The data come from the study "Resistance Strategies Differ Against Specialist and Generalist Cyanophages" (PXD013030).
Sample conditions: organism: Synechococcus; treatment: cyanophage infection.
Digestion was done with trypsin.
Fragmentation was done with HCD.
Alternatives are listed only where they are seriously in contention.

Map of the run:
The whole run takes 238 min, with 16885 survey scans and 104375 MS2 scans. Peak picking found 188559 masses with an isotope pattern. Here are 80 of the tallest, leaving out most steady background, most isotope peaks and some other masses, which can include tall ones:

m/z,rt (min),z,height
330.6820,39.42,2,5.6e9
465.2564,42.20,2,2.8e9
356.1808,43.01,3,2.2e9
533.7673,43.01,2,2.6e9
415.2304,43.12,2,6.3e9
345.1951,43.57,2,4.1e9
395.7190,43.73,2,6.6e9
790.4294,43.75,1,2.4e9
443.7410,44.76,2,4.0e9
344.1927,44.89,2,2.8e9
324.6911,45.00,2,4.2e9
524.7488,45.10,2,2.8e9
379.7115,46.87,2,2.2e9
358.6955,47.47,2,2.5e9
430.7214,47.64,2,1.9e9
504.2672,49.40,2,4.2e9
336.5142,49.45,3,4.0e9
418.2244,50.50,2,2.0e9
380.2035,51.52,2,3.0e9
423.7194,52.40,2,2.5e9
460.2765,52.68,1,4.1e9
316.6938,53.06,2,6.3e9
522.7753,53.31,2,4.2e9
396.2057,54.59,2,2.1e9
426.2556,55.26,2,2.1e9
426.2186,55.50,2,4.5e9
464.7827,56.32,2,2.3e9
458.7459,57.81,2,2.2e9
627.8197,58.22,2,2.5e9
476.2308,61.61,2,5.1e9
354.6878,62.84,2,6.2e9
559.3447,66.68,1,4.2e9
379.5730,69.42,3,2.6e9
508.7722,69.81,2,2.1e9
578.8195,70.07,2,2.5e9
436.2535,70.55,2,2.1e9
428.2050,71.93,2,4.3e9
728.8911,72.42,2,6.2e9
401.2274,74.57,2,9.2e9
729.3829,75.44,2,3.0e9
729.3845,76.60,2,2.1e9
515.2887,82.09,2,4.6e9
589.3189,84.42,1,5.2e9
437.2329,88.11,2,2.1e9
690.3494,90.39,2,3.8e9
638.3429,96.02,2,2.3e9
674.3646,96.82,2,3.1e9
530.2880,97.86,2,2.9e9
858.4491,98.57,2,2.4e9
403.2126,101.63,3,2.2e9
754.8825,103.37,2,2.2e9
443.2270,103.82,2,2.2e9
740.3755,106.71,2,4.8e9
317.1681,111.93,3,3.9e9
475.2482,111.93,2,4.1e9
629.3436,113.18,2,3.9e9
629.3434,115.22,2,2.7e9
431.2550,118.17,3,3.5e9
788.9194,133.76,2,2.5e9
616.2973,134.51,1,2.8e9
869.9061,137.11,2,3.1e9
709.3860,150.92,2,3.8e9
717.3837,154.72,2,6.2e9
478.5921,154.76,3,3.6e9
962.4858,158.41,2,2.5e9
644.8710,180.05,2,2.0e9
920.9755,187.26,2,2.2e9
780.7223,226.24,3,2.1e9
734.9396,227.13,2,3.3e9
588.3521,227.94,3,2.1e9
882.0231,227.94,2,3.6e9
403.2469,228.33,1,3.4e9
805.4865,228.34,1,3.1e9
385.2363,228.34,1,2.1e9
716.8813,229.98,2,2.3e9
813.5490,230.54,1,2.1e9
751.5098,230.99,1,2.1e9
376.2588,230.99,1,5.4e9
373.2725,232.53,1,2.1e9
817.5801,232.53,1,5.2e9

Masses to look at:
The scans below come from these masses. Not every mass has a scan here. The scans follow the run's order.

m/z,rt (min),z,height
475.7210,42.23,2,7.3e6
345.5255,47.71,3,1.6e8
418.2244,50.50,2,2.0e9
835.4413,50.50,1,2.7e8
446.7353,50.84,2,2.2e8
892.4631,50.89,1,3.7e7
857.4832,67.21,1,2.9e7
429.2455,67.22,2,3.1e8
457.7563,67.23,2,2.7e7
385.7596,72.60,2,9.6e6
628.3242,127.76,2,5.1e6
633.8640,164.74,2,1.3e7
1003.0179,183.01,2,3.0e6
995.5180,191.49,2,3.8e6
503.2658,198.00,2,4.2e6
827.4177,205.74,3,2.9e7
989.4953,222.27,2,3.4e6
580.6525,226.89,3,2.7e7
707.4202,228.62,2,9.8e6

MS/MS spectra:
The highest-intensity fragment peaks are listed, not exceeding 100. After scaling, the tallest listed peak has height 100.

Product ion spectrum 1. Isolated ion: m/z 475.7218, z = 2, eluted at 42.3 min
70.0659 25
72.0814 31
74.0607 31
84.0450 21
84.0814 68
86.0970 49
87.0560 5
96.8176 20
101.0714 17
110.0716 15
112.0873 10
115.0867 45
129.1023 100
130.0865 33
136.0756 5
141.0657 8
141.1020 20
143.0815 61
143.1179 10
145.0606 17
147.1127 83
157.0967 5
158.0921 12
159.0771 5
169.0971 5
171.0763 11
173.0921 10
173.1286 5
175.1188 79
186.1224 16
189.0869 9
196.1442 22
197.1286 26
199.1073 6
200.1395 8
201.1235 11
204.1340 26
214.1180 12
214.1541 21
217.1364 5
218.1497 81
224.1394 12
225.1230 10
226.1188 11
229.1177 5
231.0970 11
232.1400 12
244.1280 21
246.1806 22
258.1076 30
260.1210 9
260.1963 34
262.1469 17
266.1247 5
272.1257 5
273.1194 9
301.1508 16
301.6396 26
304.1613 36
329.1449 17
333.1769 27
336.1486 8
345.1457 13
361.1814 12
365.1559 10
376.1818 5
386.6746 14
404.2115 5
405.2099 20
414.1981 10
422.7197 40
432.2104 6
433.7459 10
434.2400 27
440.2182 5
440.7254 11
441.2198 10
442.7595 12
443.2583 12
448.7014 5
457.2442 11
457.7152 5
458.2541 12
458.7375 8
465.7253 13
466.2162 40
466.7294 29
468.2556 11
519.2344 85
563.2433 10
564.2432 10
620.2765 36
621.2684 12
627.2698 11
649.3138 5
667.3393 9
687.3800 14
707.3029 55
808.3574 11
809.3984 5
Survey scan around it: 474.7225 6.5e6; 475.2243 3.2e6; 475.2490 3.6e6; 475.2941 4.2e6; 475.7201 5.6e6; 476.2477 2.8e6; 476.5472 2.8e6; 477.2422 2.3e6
Proposed sequence: AATSTPSC[+57.0215]R (prob. 0.98)
Assigned peaks: 70.0659: Imm-P | 74.0607: Imm-T | 112.0873: Imm-R-NH3 | 115.0867: a2 | 143.0815: b2 | 158.0921: y1-NH3 | 175.1188: y1 | 226.1188: b3-H2O | 244.1280: b3 | 260.1210: y4++ | 301.6396: y5-H2O++ | 404.2115: a5 | 414.1981: b5-H2O | 432.2104: b5 | 519.2344: y4 | 620.2765: y5 | 707.3029: y6 | 808.3574: y7

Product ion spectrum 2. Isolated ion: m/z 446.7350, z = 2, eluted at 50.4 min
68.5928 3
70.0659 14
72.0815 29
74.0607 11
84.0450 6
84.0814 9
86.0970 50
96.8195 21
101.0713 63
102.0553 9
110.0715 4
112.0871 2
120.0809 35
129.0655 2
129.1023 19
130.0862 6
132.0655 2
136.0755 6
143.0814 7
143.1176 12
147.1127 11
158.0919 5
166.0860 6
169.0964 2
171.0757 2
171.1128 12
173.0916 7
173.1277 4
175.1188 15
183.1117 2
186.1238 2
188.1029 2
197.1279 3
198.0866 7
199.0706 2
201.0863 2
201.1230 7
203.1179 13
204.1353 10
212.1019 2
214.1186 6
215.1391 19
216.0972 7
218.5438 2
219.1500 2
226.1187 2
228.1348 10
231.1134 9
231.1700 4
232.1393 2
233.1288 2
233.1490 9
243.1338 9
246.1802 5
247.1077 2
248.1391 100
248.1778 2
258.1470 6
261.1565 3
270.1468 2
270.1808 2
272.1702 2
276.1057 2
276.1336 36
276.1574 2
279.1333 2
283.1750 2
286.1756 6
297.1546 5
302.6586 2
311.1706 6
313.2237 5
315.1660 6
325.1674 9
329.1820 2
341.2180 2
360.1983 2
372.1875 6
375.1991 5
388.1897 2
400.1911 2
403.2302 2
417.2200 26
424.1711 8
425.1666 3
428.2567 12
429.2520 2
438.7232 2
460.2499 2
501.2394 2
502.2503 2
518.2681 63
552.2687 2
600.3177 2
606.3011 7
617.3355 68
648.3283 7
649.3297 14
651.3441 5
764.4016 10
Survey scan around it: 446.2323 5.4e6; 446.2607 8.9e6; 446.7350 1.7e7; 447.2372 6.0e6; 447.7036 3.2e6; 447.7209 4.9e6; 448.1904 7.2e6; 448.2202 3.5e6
Proposed sequence: [+57.0215]-AFVTGGQR (prob. 0.85)
Assigned peaks: 72.0815: Imm-V | 74.0607: Imm-T | 84.0450: Imm-Q-NH3 | 101.0713: a1 | 112.0871: Imm-R-NH3 | 120.0809: Imm-F | 129.0655: b1 | 158.0919: y1-NH3 | 173.1277: int. VT-CO | 175.1188: y1 | 183.1117: int. VT-H2O | 198.0866: int. TGG-H2O | 201.1230: int. VT | 216.0972: int. TGG | 248.1391: a2 | 276.1336: b2 | 315.1660: int. VTGG | 360.1983: y3 | 375.1991: b3 | 400.1911: y4-NH3 | 417.2200: y4 | 501.2394: y5-NH3 | 518.2681: y5 | 617.3355: y6 | 764.4016: y7

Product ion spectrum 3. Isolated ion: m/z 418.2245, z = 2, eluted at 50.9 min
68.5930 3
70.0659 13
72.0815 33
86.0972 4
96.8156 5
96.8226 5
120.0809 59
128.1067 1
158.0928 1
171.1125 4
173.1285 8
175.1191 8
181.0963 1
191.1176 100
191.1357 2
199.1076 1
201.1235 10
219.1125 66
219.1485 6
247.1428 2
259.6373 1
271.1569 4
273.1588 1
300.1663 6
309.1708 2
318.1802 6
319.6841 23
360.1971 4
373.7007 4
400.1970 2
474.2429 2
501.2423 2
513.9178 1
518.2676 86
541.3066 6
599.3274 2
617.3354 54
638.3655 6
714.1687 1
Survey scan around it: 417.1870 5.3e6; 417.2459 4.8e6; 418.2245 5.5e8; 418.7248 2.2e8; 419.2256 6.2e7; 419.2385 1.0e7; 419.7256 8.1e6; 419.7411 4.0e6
Against scan 2, this peptide measures about 57.02 Da lighter. Recurring here: that scan's y1, y3, y5 and y6. Shifted by that mass: that scan's b2 to 219.1125, b3 to 318.1802.
Proposed sequence: AFVTGGQR (prob. 0.85)
Assigned peaks: 72.0815: Imm-V | 120.0809: Imm-F | 158.0928: y1-NH3 | 173.1285: int. VT-CO | 175.1191: y1 | 191.1176: a2 | 201.1235: int. VT | 219.1125: b2 | 219.1485: int. FV-CO | 247.1428: int. FV | 259.6373: y5++ | 300.1663: b3-H2O | 309.1708: y6++ | 318.1802: b3 | 360.1971: y3 | 373.7007: y7-H2O++ | 400.1970: y4-NH3 | 501.2423: y5-NH3 | 518.2676: y5 | 599.3274: y6-H2O | 617.3354: y6

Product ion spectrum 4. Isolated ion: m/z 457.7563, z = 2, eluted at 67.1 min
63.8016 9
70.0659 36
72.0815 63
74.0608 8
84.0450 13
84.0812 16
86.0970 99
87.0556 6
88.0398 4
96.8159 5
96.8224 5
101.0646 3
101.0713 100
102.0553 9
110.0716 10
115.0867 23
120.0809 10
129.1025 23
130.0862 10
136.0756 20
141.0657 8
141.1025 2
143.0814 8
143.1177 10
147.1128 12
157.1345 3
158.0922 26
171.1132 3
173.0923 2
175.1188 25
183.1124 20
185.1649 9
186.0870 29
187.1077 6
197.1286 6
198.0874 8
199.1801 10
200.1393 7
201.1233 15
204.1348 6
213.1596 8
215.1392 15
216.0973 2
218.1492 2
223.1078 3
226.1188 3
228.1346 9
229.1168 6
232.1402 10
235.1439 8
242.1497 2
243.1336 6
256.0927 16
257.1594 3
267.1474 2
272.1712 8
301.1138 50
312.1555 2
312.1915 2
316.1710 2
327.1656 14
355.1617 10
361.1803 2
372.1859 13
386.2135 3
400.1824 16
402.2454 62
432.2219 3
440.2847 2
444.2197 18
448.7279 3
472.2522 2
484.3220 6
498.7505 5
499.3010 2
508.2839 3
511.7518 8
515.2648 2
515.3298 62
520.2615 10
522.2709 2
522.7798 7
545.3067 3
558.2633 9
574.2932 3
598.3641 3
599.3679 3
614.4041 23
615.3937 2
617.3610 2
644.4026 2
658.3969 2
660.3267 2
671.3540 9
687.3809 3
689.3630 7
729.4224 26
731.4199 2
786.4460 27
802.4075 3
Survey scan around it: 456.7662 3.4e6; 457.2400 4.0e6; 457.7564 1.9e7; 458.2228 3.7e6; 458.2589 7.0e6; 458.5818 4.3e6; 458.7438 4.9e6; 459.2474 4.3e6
Proposed sequence: [+57.0215]-AGDVIGAVR (prob. 0.90)
Assigned peaks: 72.0815: Imm-V | 86.0970: Imm-L/I | 88.0398: Imm-D | 101.0713: a1 | 143.1177: int. IG-CO | 158.0922: a2 | 171.1132: int. IG | 175.1188: y1 | 185.1649: int. VI-CO | 186.0870: b2 | 213.1596: int. VI | 228.1346: int. GAV | 242.1497: int. IGA | 257.1594: y2-NH3 | 301.1138: b3 | 372.1859: a4 | 400.1824: b4 | 402.2454: y4 | 515.3298: y5 | 614.4041: y6 | 729.4224: y7 | 786.4460: y8

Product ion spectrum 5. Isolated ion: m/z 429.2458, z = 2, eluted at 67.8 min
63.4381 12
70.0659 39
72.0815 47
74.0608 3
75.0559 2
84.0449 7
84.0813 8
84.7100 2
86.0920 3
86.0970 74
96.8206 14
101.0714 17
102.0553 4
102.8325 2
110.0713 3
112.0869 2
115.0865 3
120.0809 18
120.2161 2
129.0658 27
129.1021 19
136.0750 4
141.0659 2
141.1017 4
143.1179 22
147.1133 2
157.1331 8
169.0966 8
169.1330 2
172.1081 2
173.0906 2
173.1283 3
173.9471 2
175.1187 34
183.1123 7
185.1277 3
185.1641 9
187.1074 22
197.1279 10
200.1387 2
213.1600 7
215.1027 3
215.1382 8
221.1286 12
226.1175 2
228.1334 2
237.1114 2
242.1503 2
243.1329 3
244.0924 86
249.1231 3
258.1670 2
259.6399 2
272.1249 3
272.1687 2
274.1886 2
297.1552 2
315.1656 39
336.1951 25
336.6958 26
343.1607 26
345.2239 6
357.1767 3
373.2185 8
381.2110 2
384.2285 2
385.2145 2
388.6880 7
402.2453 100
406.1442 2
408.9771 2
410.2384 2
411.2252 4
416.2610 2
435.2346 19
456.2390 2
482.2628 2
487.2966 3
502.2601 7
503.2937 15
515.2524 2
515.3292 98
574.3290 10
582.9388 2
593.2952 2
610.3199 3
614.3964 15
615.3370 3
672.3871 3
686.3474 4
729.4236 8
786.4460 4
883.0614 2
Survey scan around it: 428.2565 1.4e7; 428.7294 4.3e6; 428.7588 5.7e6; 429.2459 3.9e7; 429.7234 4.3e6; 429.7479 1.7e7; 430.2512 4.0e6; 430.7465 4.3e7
Relative to scan 4, this peptide measures about 57.02 Da lighter. Recurring here: that scan's y1, y4, y5, y6, y7 and y8. Moved by the same mass: scan 4's b2 to 129.0658, b3 to 244.0924, b4 to 343.1607.
Proposed sequence: AGDVIGAVR (prob. 0.99)
Assigned peaks: 72.0815: Imm-V | 86.0970: Imm-L/I | 101.0714: a2 | 112.0869: Imm-R-NH3 | 129.0658: b2 | 175.1187: y1 | 185.1641: int. VI-CO | 187.1074: int. DV-CO | 213.1600: int. VI | 215.1027: int. DV | 228.1334: int. GAV | 242.1503: int. IGA | 244.0924: b3 | 258.1670: y5++ | 272.1249: int. GDV | 274.1886: y2 | 315.1656: a4 | 343.1607: b4 | 345.2239: y3 | 385.2145: y4-NH3 | 402.2453: y4 | 515.3292: y5 | 614.3964: y6 | 729.4236: y7 | 786.4460: y8

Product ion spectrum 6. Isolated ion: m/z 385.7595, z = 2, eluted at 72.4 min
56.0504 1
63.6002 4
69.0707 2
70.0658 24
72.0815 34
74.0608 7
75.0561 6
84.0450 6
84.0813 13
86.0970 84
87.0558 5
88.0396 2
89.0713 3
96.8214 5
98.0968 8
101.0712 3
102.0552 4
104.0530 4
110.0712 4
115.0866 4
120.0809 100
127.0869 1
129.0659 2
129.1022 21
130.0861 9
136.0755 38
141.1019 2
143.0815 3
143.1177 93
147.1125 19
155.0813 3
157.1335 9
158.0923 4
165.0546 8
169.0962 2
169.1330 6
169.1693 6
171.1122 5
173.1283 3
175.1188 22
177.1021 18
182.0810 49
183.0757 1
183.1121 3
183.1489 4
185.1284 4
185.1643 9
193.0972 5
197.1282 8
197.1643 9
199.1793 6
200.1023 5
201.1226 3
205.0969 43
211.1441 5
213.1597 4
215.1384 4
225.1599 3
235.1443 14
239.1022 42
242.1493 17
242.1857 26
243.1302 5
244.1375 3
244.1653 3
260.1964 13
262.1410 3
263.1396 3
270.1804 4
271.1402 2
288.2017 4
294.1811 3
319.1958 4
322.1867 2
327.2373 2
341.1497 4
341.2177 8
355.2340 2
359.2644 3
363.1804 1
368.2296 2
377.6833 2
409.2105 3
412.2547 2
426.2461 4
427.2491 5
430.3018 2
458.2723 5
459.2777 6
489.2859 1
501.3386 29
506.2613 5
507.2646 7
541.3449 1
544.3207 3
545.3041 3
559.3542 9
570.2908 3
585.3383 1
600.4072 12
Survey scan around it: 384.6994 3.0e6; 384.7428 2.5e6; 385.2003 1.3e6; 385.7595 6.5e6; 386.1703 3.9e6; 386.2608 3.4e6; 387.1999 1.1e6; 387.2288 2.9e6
Proposed sequence: [+57.0215]-IVAAVIK (prob. 0.75)
Assigned peaks: 72.0815: Imm-V | 84.0813: Imm-K-NH3 | 86.0970: Imm-L/I | 129.1022: y1-H2O | 130.0861: y1-NH3 | 143.1177: a1 | 147.1125: y1 | 171.1122: b1 | 242.1493: int. VAA | 242.1857: a2 | 260.1964: y2 | 270.1804: b2 | 341.2177: b3 | 355.2340: int. AAVI | 359.2644: y3 | 412.2547: b4 | 430.3018: y4 | 501.3386: y5 | 600.4072: y6

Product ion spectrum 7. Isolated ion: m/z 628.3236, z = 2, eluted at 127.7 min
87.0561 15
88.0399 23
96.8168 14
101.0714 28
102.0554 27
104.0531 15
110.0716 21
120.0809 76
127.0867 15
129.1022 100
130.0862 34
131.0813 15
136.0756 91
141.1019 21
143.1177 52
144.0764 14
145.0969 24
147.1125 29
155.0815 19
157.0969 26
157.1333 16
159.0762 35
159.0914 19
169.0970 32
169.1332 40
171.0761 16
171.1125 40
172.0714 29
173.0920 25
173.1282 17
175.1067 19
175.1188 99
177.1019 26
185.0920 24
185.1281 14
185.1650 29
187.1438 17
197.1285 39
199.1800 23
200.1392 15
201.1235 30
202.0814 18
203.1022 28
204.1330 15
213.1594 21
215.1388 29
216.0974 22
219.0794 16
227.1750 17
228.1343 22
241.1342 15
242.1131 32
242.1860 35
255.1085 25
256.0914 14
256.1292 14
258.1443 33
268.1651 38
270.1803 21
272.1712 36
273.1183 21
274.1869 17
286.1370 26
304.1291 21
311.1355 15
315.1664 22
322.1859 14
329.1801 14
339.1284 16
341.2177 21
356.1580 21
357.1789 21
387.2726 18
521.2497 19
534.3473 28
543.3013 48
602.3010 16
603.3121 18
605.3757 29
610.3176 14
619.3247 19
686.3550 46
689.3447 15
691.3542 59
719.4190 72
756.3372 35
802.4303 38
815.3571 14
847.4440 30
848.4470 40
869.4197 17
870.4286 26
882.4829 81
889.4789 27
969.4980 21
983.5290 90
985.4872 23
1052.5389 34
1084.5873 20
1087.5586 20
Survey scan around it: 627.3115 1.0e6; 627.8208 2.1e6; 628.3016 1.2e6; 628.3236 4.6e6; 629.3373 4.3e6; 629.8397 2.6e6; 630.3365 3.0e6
Proposed sequence: NGTTYNAFLVR (prob. 0.99)
Assigned peaks: 87.0561: a1 | 120.0809: Imm-F | 136.0756: Imm-Y | 144.0764: a2 | 172.0714: b2 | 175.1188: y1 | 255.1085: b3-H2O | 256.0914: b3-NH3 | 273.1183: b3 | 274.1869: y2 | 356.1580: b4-H2O | 387.2726: y3 | 605.3757: y5 | 619.3247: precursor-H2O++ | 719.4190: y6 | 882.4829: y7 | 983.5290: y8 | 1084.5873: y9

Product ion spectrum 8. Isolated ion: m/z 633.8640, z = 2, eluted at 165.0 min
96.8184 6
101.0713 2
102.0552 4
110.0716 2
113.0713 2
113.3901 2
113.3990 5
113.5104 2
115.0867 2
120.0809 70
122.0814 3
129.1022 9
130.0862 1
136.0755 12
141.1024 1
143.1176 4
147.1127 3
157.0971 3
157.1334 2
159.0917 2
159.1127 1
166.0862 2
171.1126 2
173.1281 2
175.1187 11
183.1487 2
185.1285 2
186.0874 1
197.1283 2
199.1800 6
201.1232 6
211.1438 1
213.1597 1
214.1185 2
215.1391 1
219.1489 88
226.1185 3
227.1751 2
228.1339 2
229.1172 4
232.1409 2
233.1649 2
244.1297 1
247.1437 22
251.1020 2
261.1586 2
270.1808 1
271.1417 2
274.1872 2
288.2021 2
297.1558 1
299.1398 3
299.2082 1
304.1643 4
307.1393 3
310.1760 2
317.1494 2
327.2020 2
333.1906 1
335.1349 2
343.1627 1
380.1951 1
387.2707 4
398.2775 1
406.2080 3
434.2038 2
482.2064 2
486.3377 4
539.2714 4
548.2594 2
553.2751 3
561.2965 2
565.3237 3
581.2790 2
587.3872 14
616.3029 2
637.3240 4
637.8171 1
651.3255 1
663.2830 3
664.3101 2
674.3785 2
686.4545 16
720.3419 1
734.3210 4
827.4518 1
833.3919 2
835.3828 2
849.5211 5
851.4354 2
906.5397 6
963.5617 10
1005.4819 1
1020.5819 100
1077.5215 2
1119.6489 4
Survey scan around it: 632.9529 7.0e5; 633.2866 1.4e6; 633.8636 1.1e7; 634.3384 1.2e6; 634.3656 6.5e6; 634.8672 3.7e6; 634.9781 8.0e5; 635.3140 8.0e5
Proposed sequence: FVGGGYVTVLVR (prob. 0.99)
Assigned peaks: 120.0809: Imm-F | 129.1022: int. VG-CO | 136.0755: Imm-Y | 157.0971: int. VG | 173.1281: int. VT-CO | 175.1187: y1 | 201.1232: int. VT | 213.1597: int. VL | 214.1185: int. VGG | 219.1489: a2 | 247.1437: b2 | 271.1417: int. VGGG | 274.1872: y2 | 304.1643: b3 | 335.1349: int. GGGY | 387.2707: y3 | 486.3377: y4 | 587.3872: y5 | 686.4545: y6 | 849.5211: y7 | 906.5397: y8 | 963.5617: y9 | 1020.5819: y10 | 1119.6489: y11

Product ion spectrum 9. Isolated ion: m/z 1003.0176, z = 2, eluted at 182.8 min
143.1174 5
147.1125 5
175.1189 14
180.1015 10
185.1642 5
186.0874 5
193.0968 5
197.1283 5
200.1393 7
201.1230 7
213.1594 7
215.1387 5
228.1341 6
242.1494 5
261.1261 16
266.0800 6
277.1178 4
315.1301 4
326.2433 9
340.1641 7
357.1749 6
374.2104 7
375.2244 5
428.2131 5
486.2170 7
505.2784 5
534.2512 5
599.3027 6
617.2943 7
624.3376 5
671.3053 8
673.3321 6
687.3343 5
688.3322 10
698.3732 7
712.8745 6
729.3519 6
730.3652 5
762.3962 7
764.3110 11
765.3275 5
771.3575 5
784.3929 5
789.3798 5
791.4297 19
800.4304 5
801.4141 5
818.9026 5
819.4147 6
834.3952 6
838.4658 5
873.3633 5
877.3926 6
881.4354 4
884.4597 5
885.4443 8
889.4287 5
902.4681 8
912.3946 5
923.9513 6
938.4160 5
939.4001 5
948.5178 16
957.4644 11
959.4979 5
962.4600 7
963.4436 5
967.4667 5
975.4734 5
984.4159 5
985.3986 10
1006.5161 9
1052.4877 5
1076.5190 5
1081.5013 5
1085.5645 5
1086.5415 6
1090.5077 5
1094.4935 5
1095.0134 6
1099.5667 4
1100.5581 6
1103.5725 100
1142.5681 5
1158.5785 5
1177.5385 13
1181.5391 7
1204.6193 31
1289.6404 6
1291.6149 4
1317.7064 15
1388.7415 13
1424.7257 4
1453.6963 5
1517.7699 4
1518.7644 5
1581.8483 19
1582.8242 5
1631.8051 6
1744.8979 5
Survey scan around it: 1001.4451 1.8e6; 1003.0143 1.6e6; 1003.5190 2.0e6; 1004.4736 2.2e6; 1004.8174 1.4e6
Proposed sequence: LM[+15.9949]LNEALTPPFSSNVIDK (prob. 0.99)
Assigned peaks: 147.1125: y1 | 197.1283: b2-CH4SO | 261.1261: b2 | 315.1301: int. NEA | 357.1749: int. LNE | 374.2104: b3 | 375.2244: y3 | 428.2131: int. LNEA | 617.2943: b5 | 624.3376: b6-CH4SO | 671.3053: b6-NH3 | 688.3322: b6 | 762.3962: y7 | 784.3929: b7-NH3 | 801.4141: b7 | 838.4658: b8-CH4SO | 884.4597: b8-H2O | 885.4443: b8-NH3 | 902.4681: b8 | 1006.5161: y9 | 1085.5645: y10-H2O | 1086.5415: y10-NH3 | 1103.5725: y10 | 1204.6193: y11 | 1317.7064: y12 | 1388.7415: y13 | 1517.7699: y14 | 1518.7644: y14 isotope | 1631.8051: y15 | 1744.8979: y16

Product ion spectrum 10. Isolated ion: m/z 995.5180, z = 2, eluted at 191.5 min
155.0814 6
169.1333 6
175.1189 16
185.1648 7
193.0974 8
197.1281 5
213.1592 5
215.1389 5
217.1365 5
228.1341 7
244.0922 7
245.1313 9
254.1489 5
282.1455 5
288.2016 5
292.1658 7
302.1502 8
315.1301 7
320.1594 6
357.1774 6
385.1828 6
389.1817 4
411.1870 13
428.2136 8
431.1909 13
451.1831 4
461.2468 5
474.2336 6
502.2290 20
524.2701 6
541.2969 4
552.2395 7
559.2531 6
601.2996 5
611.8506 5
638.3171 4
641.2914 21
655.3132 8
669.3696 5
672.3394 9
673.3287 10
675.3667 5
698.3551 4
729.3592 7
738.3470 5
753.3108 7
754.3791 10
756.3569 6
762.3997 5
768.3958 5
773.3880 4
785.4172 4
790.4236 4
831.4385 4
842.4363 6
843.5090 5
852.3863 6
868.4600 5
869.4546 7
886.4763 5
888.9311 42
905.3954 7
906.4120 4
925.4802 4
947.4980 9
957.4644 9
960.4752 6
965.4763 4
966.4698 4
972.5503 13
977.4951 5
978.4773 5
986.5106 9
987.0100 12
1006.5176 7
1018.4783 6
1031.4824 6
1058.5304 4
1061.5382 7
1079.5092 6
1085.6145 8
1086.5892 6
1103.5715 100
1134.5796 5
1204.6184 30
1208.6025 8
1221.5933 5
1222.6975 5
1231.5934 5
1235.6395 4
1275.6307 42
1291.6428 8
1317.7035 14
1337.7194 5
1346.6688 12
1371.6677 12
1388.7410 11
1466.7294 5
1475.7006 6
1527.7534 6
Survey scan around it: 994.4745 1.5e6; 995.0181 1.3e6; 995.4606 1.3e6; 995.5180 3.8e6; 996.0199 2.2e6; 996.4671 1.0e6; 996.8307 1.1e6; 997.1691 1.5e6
Proposed sequence: LMLNEALTPPFSSNVIDK selected as M+1 (prob. 0.90)
Assigned peaks: 217.1365: a2 | 245.1313: b2 | 315.1301: int. NEA | 357.1774: int. LNE | 428.2136: int. LNEA | 601.2996: b5 | 655.3132: b6-NH3 | 672.3394: b6 | 675.3667: y6 | 762.3997: y7 | 768.3958: b7-NH3 | 785.4172: b7 | 868.4600: b8-H2O | 886.4763: b8 | 986.5106: precursor-NH3++ | 987.0100: precursor-NH3++ isotope | 1006.5176: y9 | 1103.5715: y10 | 1204.6184: y11 | 1317.7035: y12 | 1388.7410: y13

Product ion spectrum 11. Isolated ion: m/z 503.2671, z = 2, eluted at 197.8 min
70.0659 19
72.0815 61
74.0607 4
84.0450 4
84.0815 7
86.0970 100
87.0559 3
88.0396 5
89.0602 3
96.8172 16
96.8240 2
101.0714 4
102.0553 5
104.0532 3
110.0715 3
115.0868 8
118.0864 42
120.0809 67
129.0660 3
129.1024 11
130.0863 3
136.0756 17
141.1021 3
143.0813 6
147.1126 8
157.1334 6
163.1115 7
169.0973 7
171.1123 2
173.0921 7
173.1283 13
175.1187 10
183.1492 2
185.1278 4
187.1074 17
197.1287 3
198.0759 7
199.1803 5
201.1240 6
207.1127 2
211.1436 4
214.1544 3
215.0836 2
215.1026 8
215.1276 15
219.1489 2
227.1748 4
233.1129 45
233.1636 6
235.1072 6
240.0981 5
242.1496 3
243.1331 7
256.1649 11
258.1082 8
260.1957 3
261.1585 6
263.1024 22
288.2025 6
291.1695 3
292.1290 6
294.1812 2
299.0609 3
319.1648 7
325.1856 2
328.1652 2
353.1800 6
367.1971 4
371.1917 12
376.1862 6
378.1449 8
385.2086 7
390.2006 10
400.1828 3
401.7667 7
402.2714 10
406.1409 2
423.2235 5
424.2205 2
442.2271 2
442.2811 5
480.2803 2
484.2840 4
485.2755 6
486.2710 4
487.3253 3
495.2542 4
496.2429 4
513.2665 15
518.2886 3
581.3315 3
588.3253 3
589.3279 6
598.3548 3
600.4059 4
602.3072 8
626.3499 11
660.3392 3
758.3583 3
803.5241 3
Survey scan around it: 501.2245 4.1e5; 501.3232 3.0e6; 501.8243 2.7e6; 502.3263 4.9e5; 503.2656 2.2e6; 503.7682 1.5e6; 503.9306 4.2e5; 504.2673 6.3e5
Proposed sequence: AAIEQLFDV (prob. 0.99)
Assigned peaks: 72.0815: Imm-V | 84.0450: Imm-E-H2O | 86.0970: Imm-L/I | 88.0396: Imm-D | 101.0714: Imm-Q | 102.0553: Imm-E | 115.0868: a2 | 118.0864: y1 | 120.0809: Imm-F | 143.0813: b2 | 157.1334: int. AI-CO | 185.1278: int. AI | 214.1544: int. QL-CO | 215.1026: y2-H2O | 233.1129: y2 | 233.1636: int. LF-CO | 235.1072: int. FD-CO | 240.0981: int. EQ-H2O | 242.1496: int. QL | 243.1331: int. IE | 256.1649: b3 | 258.1082: int. EQ | 261.1585: int. LF | 263.1024: int. FD | 353.1800: int. IEQ-H2O | 367.1971: b4-H2O | 371.1917: int. IEQ | 376.1862: int. LFD | 385.2086: b4 | 442.2271: int. AIEQ | 495.2542: b5-H2O | 496.2429: b5-NH3 | 513.2665: b5 | 598.3548: a6 | 626.3499: b6

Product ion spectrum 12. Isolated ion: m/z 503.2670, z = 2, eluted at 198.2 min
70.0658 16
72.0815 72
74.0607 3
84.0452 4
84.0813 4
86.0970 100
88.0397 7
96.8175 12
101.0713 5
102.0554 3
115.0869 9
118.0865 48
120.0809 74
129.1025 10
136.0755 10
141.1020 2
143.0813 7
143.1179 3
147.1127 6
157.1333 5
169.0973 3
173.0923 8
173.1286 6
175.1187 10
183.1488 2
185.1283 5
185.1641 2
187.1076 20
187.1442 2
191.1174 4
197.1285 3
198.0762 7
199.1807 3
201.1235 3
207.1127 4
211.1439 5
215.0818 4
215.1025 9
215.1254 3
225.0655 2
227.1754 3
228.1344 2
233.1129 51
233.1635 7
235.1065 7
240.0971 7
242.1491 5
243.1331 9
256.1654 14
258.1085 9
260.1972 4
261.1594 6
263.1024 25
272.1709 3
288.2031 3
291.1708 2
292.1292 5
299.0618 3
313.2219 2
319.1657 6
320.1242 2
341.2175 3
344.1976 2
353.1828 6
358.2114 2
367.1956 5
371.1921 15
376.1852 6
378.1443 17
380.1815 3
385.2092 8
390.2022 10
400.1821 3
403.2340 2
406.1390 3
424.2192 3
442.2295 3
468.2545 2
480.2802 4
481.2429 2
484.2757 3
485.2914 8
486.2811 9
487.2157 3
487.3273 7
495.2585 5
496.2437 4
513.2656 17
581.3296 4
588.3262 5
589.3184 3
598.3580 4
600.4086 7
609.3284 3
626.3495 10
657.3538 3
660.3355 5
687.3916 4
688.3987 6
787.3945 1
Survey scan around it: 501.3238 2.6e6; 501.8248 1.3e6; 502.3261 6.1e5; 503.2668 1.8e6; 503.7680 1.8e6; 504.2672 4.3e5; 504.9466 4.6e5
The same precursor as scan 11 and at about the same time. Shared peaks include scan 11's b2, b3, b4, b5, b6, y1 and y2.
Proposed sequence: AAIEQLFDV (prob. 0.99)
Assigned peaks: 72.0815: Imm-V | 84.0452: Imm-E-H2O | 86.0970: Imm-L/I | 88.0397: Imm-D | 101.0713: Imm-Q | 102.0554: Imm-E | 115.0869: a2 | 118.0865: y1 | 120.0809: Imm-F | 143.0813: b2 | 157.1333: int. AI-CO | 185.1283: int. AI | 215.1025: y2-H2O | 233.1129: y2 | 233.1635: int. LF-CO | 235.1065: int. FD-CO | 240.0971: int. EQ-H2O | 242.1491: int. QL | 243.1331: int. IE | 256.1654: b3 | 258.1085: int. EQ | 261.1594: int. LF | 263.1024: int. FD | 353.1828: int. IEQ-H2O | 367.1956: b4-H2O | 371.1921: int. IEQ | 376.1852: int. LFD | 380.1815: y3 | 385.2092: b4 | 442.2295: int. AIEQ | 484.2757: int. IEQL | 495.2585: b5-H2O | 496.2437: b5-NH3 | 513.2656: b5 | 598.3580: a6 | 609.3284: b6-NH3 | 626.3495: b6

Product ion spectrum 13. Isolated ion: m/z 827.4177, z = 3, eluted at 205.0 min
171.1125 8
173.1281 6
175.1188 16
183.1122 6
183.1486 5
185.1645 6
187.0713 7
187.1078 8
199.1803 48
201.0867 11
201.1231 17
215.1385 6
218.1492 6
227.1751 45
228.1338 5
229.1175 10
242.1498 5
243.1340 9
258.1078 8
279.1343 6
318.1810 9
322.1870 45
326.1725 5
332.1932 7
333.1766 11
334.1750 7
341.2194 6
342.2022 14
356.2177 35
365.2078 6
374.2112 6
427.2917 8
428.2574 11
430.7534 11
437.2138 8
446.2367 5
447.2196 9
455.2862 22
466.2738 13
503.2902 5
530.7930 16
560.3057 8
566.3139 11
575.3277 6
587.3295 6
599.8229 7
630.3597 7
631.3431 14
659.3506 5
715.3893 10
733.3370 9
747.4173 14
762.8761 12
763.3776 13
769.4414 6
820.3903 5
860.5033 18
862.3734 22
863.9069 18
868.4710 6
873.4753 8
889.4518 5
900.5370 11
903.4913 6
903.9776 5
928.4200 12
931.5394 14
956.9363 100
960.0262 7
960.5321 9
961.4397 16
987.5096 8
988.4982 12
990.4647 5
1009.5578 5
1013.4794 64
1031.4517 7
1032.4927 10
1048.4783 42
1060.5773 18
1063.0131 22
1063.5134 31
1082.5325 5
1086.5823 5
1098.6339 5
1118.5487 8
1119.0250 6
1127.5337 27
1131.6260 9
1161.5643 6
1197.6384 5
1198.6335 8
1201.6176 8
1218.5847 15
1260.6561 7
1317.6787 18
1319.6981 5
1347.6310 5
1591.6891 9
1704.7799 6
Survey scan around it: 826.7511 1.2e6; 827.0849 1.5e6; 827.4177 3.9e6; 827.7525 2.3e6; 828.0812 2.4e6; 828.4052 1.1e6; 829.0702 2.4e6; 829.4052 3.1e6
Proposed sequence: LLEVLGESDIQEFRLEGDDFR (prob. 0.99)
Assigned peaks: 175.1188: y1 | 199.1803: a2 | 227.1751: b2 | 322.1870: y2 | 342.2022: int. LEV | 356.2177: b3 | 427.2917: a4 | 437.2138: y3 | 455.2862: b4 | 762.8761: y12++ | 763.3776: y12++ isotope | 820.3903: y13++ | 863.9069: y14++ | 928.4200: y15++ | 956.9363: y16++ | 990.4647: y8-NH3 | 1013.4794: y17++ | 1063.0131: y18++ | 1063.5134: y18++ isotope | 1119.0250: y19-NH3++ | 1127.5337: y19++ | 1197.6384: b11
Probably co-isolated: RSFALTALAEAEGISVEDDAVDAK, 3+, precursor 826.75. Ions: 218.1492: y2 | 333.1766: y3 | 575.3277: b5 | 733.3370: y7 | 747.4173: b7 | 860.5033: b8 | 862.3734: y8 | 931.5394: b9 | 1048.4783: y10 | 1060.5773: b10 | 1161.5643: y11 | 1218.5847: y12 | 1260.6561: b12 | 1317.6787: b13 | 1347.6310: y13

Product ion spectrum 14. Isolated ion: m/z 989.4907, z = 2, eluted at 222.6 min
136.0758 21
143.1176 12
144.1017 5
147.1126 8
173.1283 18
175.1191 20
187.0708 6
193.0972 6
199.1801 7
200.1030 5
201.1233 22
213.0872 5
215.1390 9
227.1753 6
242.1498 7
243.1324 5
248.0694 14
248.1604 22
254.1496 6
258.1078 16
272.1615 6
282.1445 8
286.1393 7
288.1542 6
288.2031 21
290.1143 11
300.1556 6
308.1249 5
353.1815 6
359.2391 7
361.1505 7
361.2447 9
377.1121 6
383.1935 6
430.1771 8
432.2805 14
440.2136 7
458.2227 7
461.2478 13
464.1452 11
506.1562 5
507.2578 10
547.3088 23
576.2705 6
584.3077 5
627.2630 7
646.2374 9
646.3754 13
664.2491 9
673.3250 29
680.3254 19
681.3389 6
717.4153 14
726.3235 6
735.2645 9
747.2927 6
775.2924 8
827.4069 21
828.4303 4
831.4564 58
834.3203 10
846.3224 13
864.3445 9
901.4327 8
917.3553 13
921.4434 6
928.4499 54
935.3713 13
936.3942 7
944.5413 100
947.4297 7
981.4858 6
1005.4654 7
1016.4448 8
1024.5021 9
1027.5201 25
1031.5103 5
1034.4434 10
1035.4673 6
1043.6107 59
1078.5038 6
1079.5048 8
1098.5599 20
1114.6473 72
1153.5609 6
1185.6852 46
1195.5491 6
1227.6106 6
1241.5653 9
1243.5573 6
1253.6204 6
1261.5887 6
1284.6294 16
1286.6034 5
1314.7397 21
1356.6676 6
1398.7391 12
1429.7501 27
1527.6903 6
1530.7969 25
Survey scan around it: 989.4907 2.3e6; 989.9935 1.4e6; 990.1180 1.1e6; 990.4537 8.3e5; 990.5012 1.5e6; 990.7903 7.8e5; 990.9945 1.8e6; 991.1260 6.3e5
Proposed sequence: SLSC[+57.0215]TDEAAVINAVDAITK (prob. 0.99)
Assigned peaks: 147.1126: y1 | 173.1283: a2 | 187.0708: int. DA | 201.1233: b2 | 215.1390: int. IT | 242.1498: int. AAV | 248.0694: int. SC[+57.0215] | 248.1604: y2 | 286.1393: int. AVD | 288.1542: b3 | 300.1556: int. DAI | 361.2447: y3 | 377.1121: int. C[+57.0215]TD | 430.1771: b4-H2O | 432.2805: y4 | 464.1452: int. SC[+57.0215]TD | 506.1562: int. C[+57.0215]TDE | 547.3088: y5 | 646.3754: y6 | 717.4153: y7 | 775.2924: b7-H2O | 831.4564: y8 | 846.3224: b8-H2O | 864.3445: b8 | 917.3553: b9-H2O | 935.3713: b9 | 944.5413: y9 | 1016.4448: b10-H2O | 1034.4434: b10 | 1043.6107: y10 | 1114.6473: y11 | 1185.6852: y12 | 1243.5573: b12-H2O | 1261.5887: b12 | 1314.7397: y13 | 1429.7501: y14 | 1530.7969: y15

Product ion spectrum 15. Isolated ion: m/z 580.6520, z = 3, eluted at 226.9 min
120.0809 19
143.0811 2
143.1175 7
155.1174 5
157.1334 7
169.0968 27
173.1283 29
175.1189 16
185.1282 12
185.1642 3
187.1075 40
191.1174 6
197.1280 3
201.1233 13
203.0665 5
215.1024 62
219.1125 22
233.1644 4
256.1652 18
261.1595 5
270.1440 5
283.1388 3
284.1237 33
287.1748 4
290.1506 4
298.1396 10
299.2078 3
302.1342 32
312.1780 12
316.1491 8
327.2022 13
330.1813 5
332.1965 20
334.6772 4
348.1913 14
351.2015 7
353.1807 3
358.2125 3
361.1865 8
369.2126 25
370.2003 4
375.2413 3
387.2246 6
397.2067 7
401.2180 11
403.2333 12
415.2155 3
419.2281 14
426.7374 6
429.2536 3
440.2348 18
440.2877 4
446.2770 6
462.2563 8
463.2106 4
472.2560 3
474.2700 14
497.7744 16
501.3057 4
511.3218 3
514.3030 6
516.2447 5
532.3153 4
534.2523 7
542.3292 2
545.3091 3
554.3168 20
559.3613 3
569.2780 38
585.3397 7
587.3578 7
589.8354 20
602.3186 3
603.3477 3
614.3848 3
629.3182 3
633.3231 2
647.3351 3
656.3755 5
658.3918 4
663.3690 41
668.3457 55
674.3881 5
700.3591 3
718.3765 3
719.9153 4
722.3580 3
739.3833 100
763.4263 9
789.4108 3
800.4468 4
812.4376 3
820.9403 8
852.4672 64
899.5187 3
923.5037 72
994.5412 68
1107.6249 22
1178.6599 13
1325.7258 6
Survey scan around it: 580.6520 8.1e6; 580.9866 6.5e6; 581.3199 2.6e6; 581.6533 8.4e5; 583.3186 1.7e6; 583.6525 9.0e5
Proposed sequence: VDSIFALAALAVEQHR (prob. 0.99)
Assigned peaks: 120.0809: Imm-F | 143.0811: int. AA | 157.1334: int. AL-CO | 173.1283: int. SI-CO | 175.1189: y1 | 185.1282: int. AL | 187.1075: a2 | 191.1174: int. FA-CO | 201.1233: int. SI | 203.0665: int. DS | 215.1024: b2 | 219.1125: int. FA | 233.1644: int. IF-CO | 256.1652: int. ALA | 261.1595: int. IF | 284.1237: b3-H2O | 298.1396: int. DSI-H2O | 302.1342: b3 | 312.1780: y2 | 316.1491: int. DSI | 327.2022: int. ALAA | 330.1813: int. SIF-H2O | 332.1965: int. IFA | 334.6772: y5++ | 348.1913: int. SIF | 361.1865: y6-H2O++ | 387.2246: a4 | 397.2067: b4-H2O | 403.2333: int. FALA | 415.2155: b4 | 419.2281: int. SIFA | 426.7374: y7++ | 440.2348: y3 | 462.2563: y8++ | 497.7744: y9++ | 545.3091: y10-H2O++ | 554.3168: y10++ | 569.2780: y4 | 589.8354: y11++ | 633.3231: b6 | 663.3690: y12++ | 668.3457: y5 | 719.9153: y13++ | 722.3580: y6-NH3 | 739.3833: y6 | 763.4263: y14++ | 820.9403: y15++ | 852.4672: y7 | 923.5037: y8 | 994.5412: y9 | 1107.6249: y10 | 1178.6599: y11 | 1325.7258: y12

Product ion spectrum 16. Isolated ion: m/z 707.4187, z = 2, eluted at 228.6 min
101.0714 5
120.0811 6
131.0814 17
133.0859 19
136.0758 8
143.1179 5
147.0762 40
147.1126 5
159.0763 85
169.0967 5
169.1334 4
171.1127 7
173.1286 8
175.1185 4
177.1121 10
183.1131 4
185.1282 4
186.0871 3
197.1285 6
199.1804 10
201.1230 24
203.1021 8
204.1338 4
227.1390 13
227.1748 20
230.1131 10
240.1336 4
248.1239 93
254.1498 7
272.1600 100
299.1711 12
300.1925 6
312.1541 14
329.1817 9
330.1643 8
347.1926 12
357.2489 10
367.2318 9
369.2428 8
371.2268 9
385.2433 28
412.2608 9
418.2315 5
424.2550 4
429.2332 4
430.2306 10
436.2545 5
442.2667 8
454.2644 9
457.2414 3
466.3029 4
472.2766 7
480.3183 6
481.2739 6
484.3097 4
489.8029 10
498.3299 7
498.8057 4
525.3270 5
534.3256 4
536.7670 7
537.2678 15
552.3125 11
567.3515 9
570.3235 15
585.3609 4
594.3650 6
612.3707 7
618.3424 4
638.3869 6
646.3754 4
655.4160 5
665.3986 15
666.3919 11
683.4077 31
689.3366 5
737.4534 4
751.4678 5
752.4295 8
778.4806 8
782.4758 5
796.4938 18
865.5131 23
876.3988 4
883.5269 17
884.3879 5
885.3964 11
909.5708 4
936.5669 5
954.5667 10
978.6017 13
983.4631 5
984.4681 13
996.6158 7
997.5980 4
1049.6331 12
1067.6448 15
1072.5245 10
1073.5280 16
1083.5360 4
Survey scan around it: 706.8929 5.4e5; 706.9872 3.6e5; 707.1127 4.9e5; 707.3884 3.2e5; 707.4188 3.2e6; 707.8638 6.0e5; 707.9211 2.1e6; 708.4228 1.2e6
Proposed sequence: SALIGQLLSLAVTGA (prob. 0.99)
Assigned peaks: 101.0714: Imm-Q | 131.0814: a2 | 143.1179: int. IG-CO | 147.0762: y2 | 159.0763: b2 | 171.1127: int. IG | 173.1286: int. LS-CO | 183.1131: int. LS-H2O | 185.1282: int. AL | 186.0871: int. GQ | 199.1804: int. LI-CO | 201.1230: int. LS | 227.1748: int. LI | 230.1131: y3-H2O | 248.1239: y3 | 254.1498: b3-H2O | 272.1600: b3 | 299.1711: int. IGQ | 329.1817: y4-H2O | 347.1926: y4 | 357.2489: a4 | 367.2318: b4-H2O | 371.2268: int. SLAV | 385.2433: b4 | 418.2315: y5 | 424.2550: b5-H2O | 442.2667: b5 | 552.3125: b6-H2O | 570.3235: b6 | 618.3424: y7 | 655.4160: a7 | 665.3986: b7-H2O | 683.4077: b7 | 778.4806: b8-H2O | 796.4938: b8 | 865.5131: b9-H2O | 883.5269: b9 | 954.5667: y10-H2O | 978.6017: b10-H2O | 996.6158: b10 | 1049.6331: b11-H2O | 1067.6448: b11

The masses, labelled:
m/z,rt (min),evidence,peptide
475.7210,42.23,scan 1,AATSTPSC[+57.0215]R
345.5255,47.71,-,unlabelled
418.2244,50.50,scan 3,AFVTGGQR
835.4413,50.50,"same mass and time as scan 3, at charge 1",AFVTGGQR
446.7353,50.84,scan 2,[+57.0215]-AFVTGGQR
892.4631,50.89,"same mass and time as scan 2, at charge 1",[+57.0215]-AFVTGGQR
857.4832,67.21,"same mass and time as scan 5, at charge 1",AGDVIGAVR
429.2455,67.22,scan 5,AGDVIGAVR
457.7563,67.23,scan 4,[+57.0215]-AGDVIGAVR
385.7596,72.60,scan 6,[+57.0215]-IVAAVIK (uncertain)
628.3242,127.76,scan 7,NGTTYNAFLVR
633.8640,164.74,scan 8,FVGGGYVTVLVR
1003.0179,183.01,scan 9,LM[+15.9949]LNEALTPPFSSNVIDK
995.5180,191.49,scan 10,LMLNEALTPPFSSNVIDK selected as M+1
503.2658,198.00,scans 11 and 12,AAIEQLFDV
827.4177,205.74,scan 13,LLEVLGESDIQEFRLEGDDFR
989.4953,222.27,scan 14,SLSC[+57.0215]TDEAAVINAVDAITK
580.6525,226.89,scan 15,VDSIFALAALAVEQHR
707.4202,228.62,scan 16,SALIGQLLSLAVTGA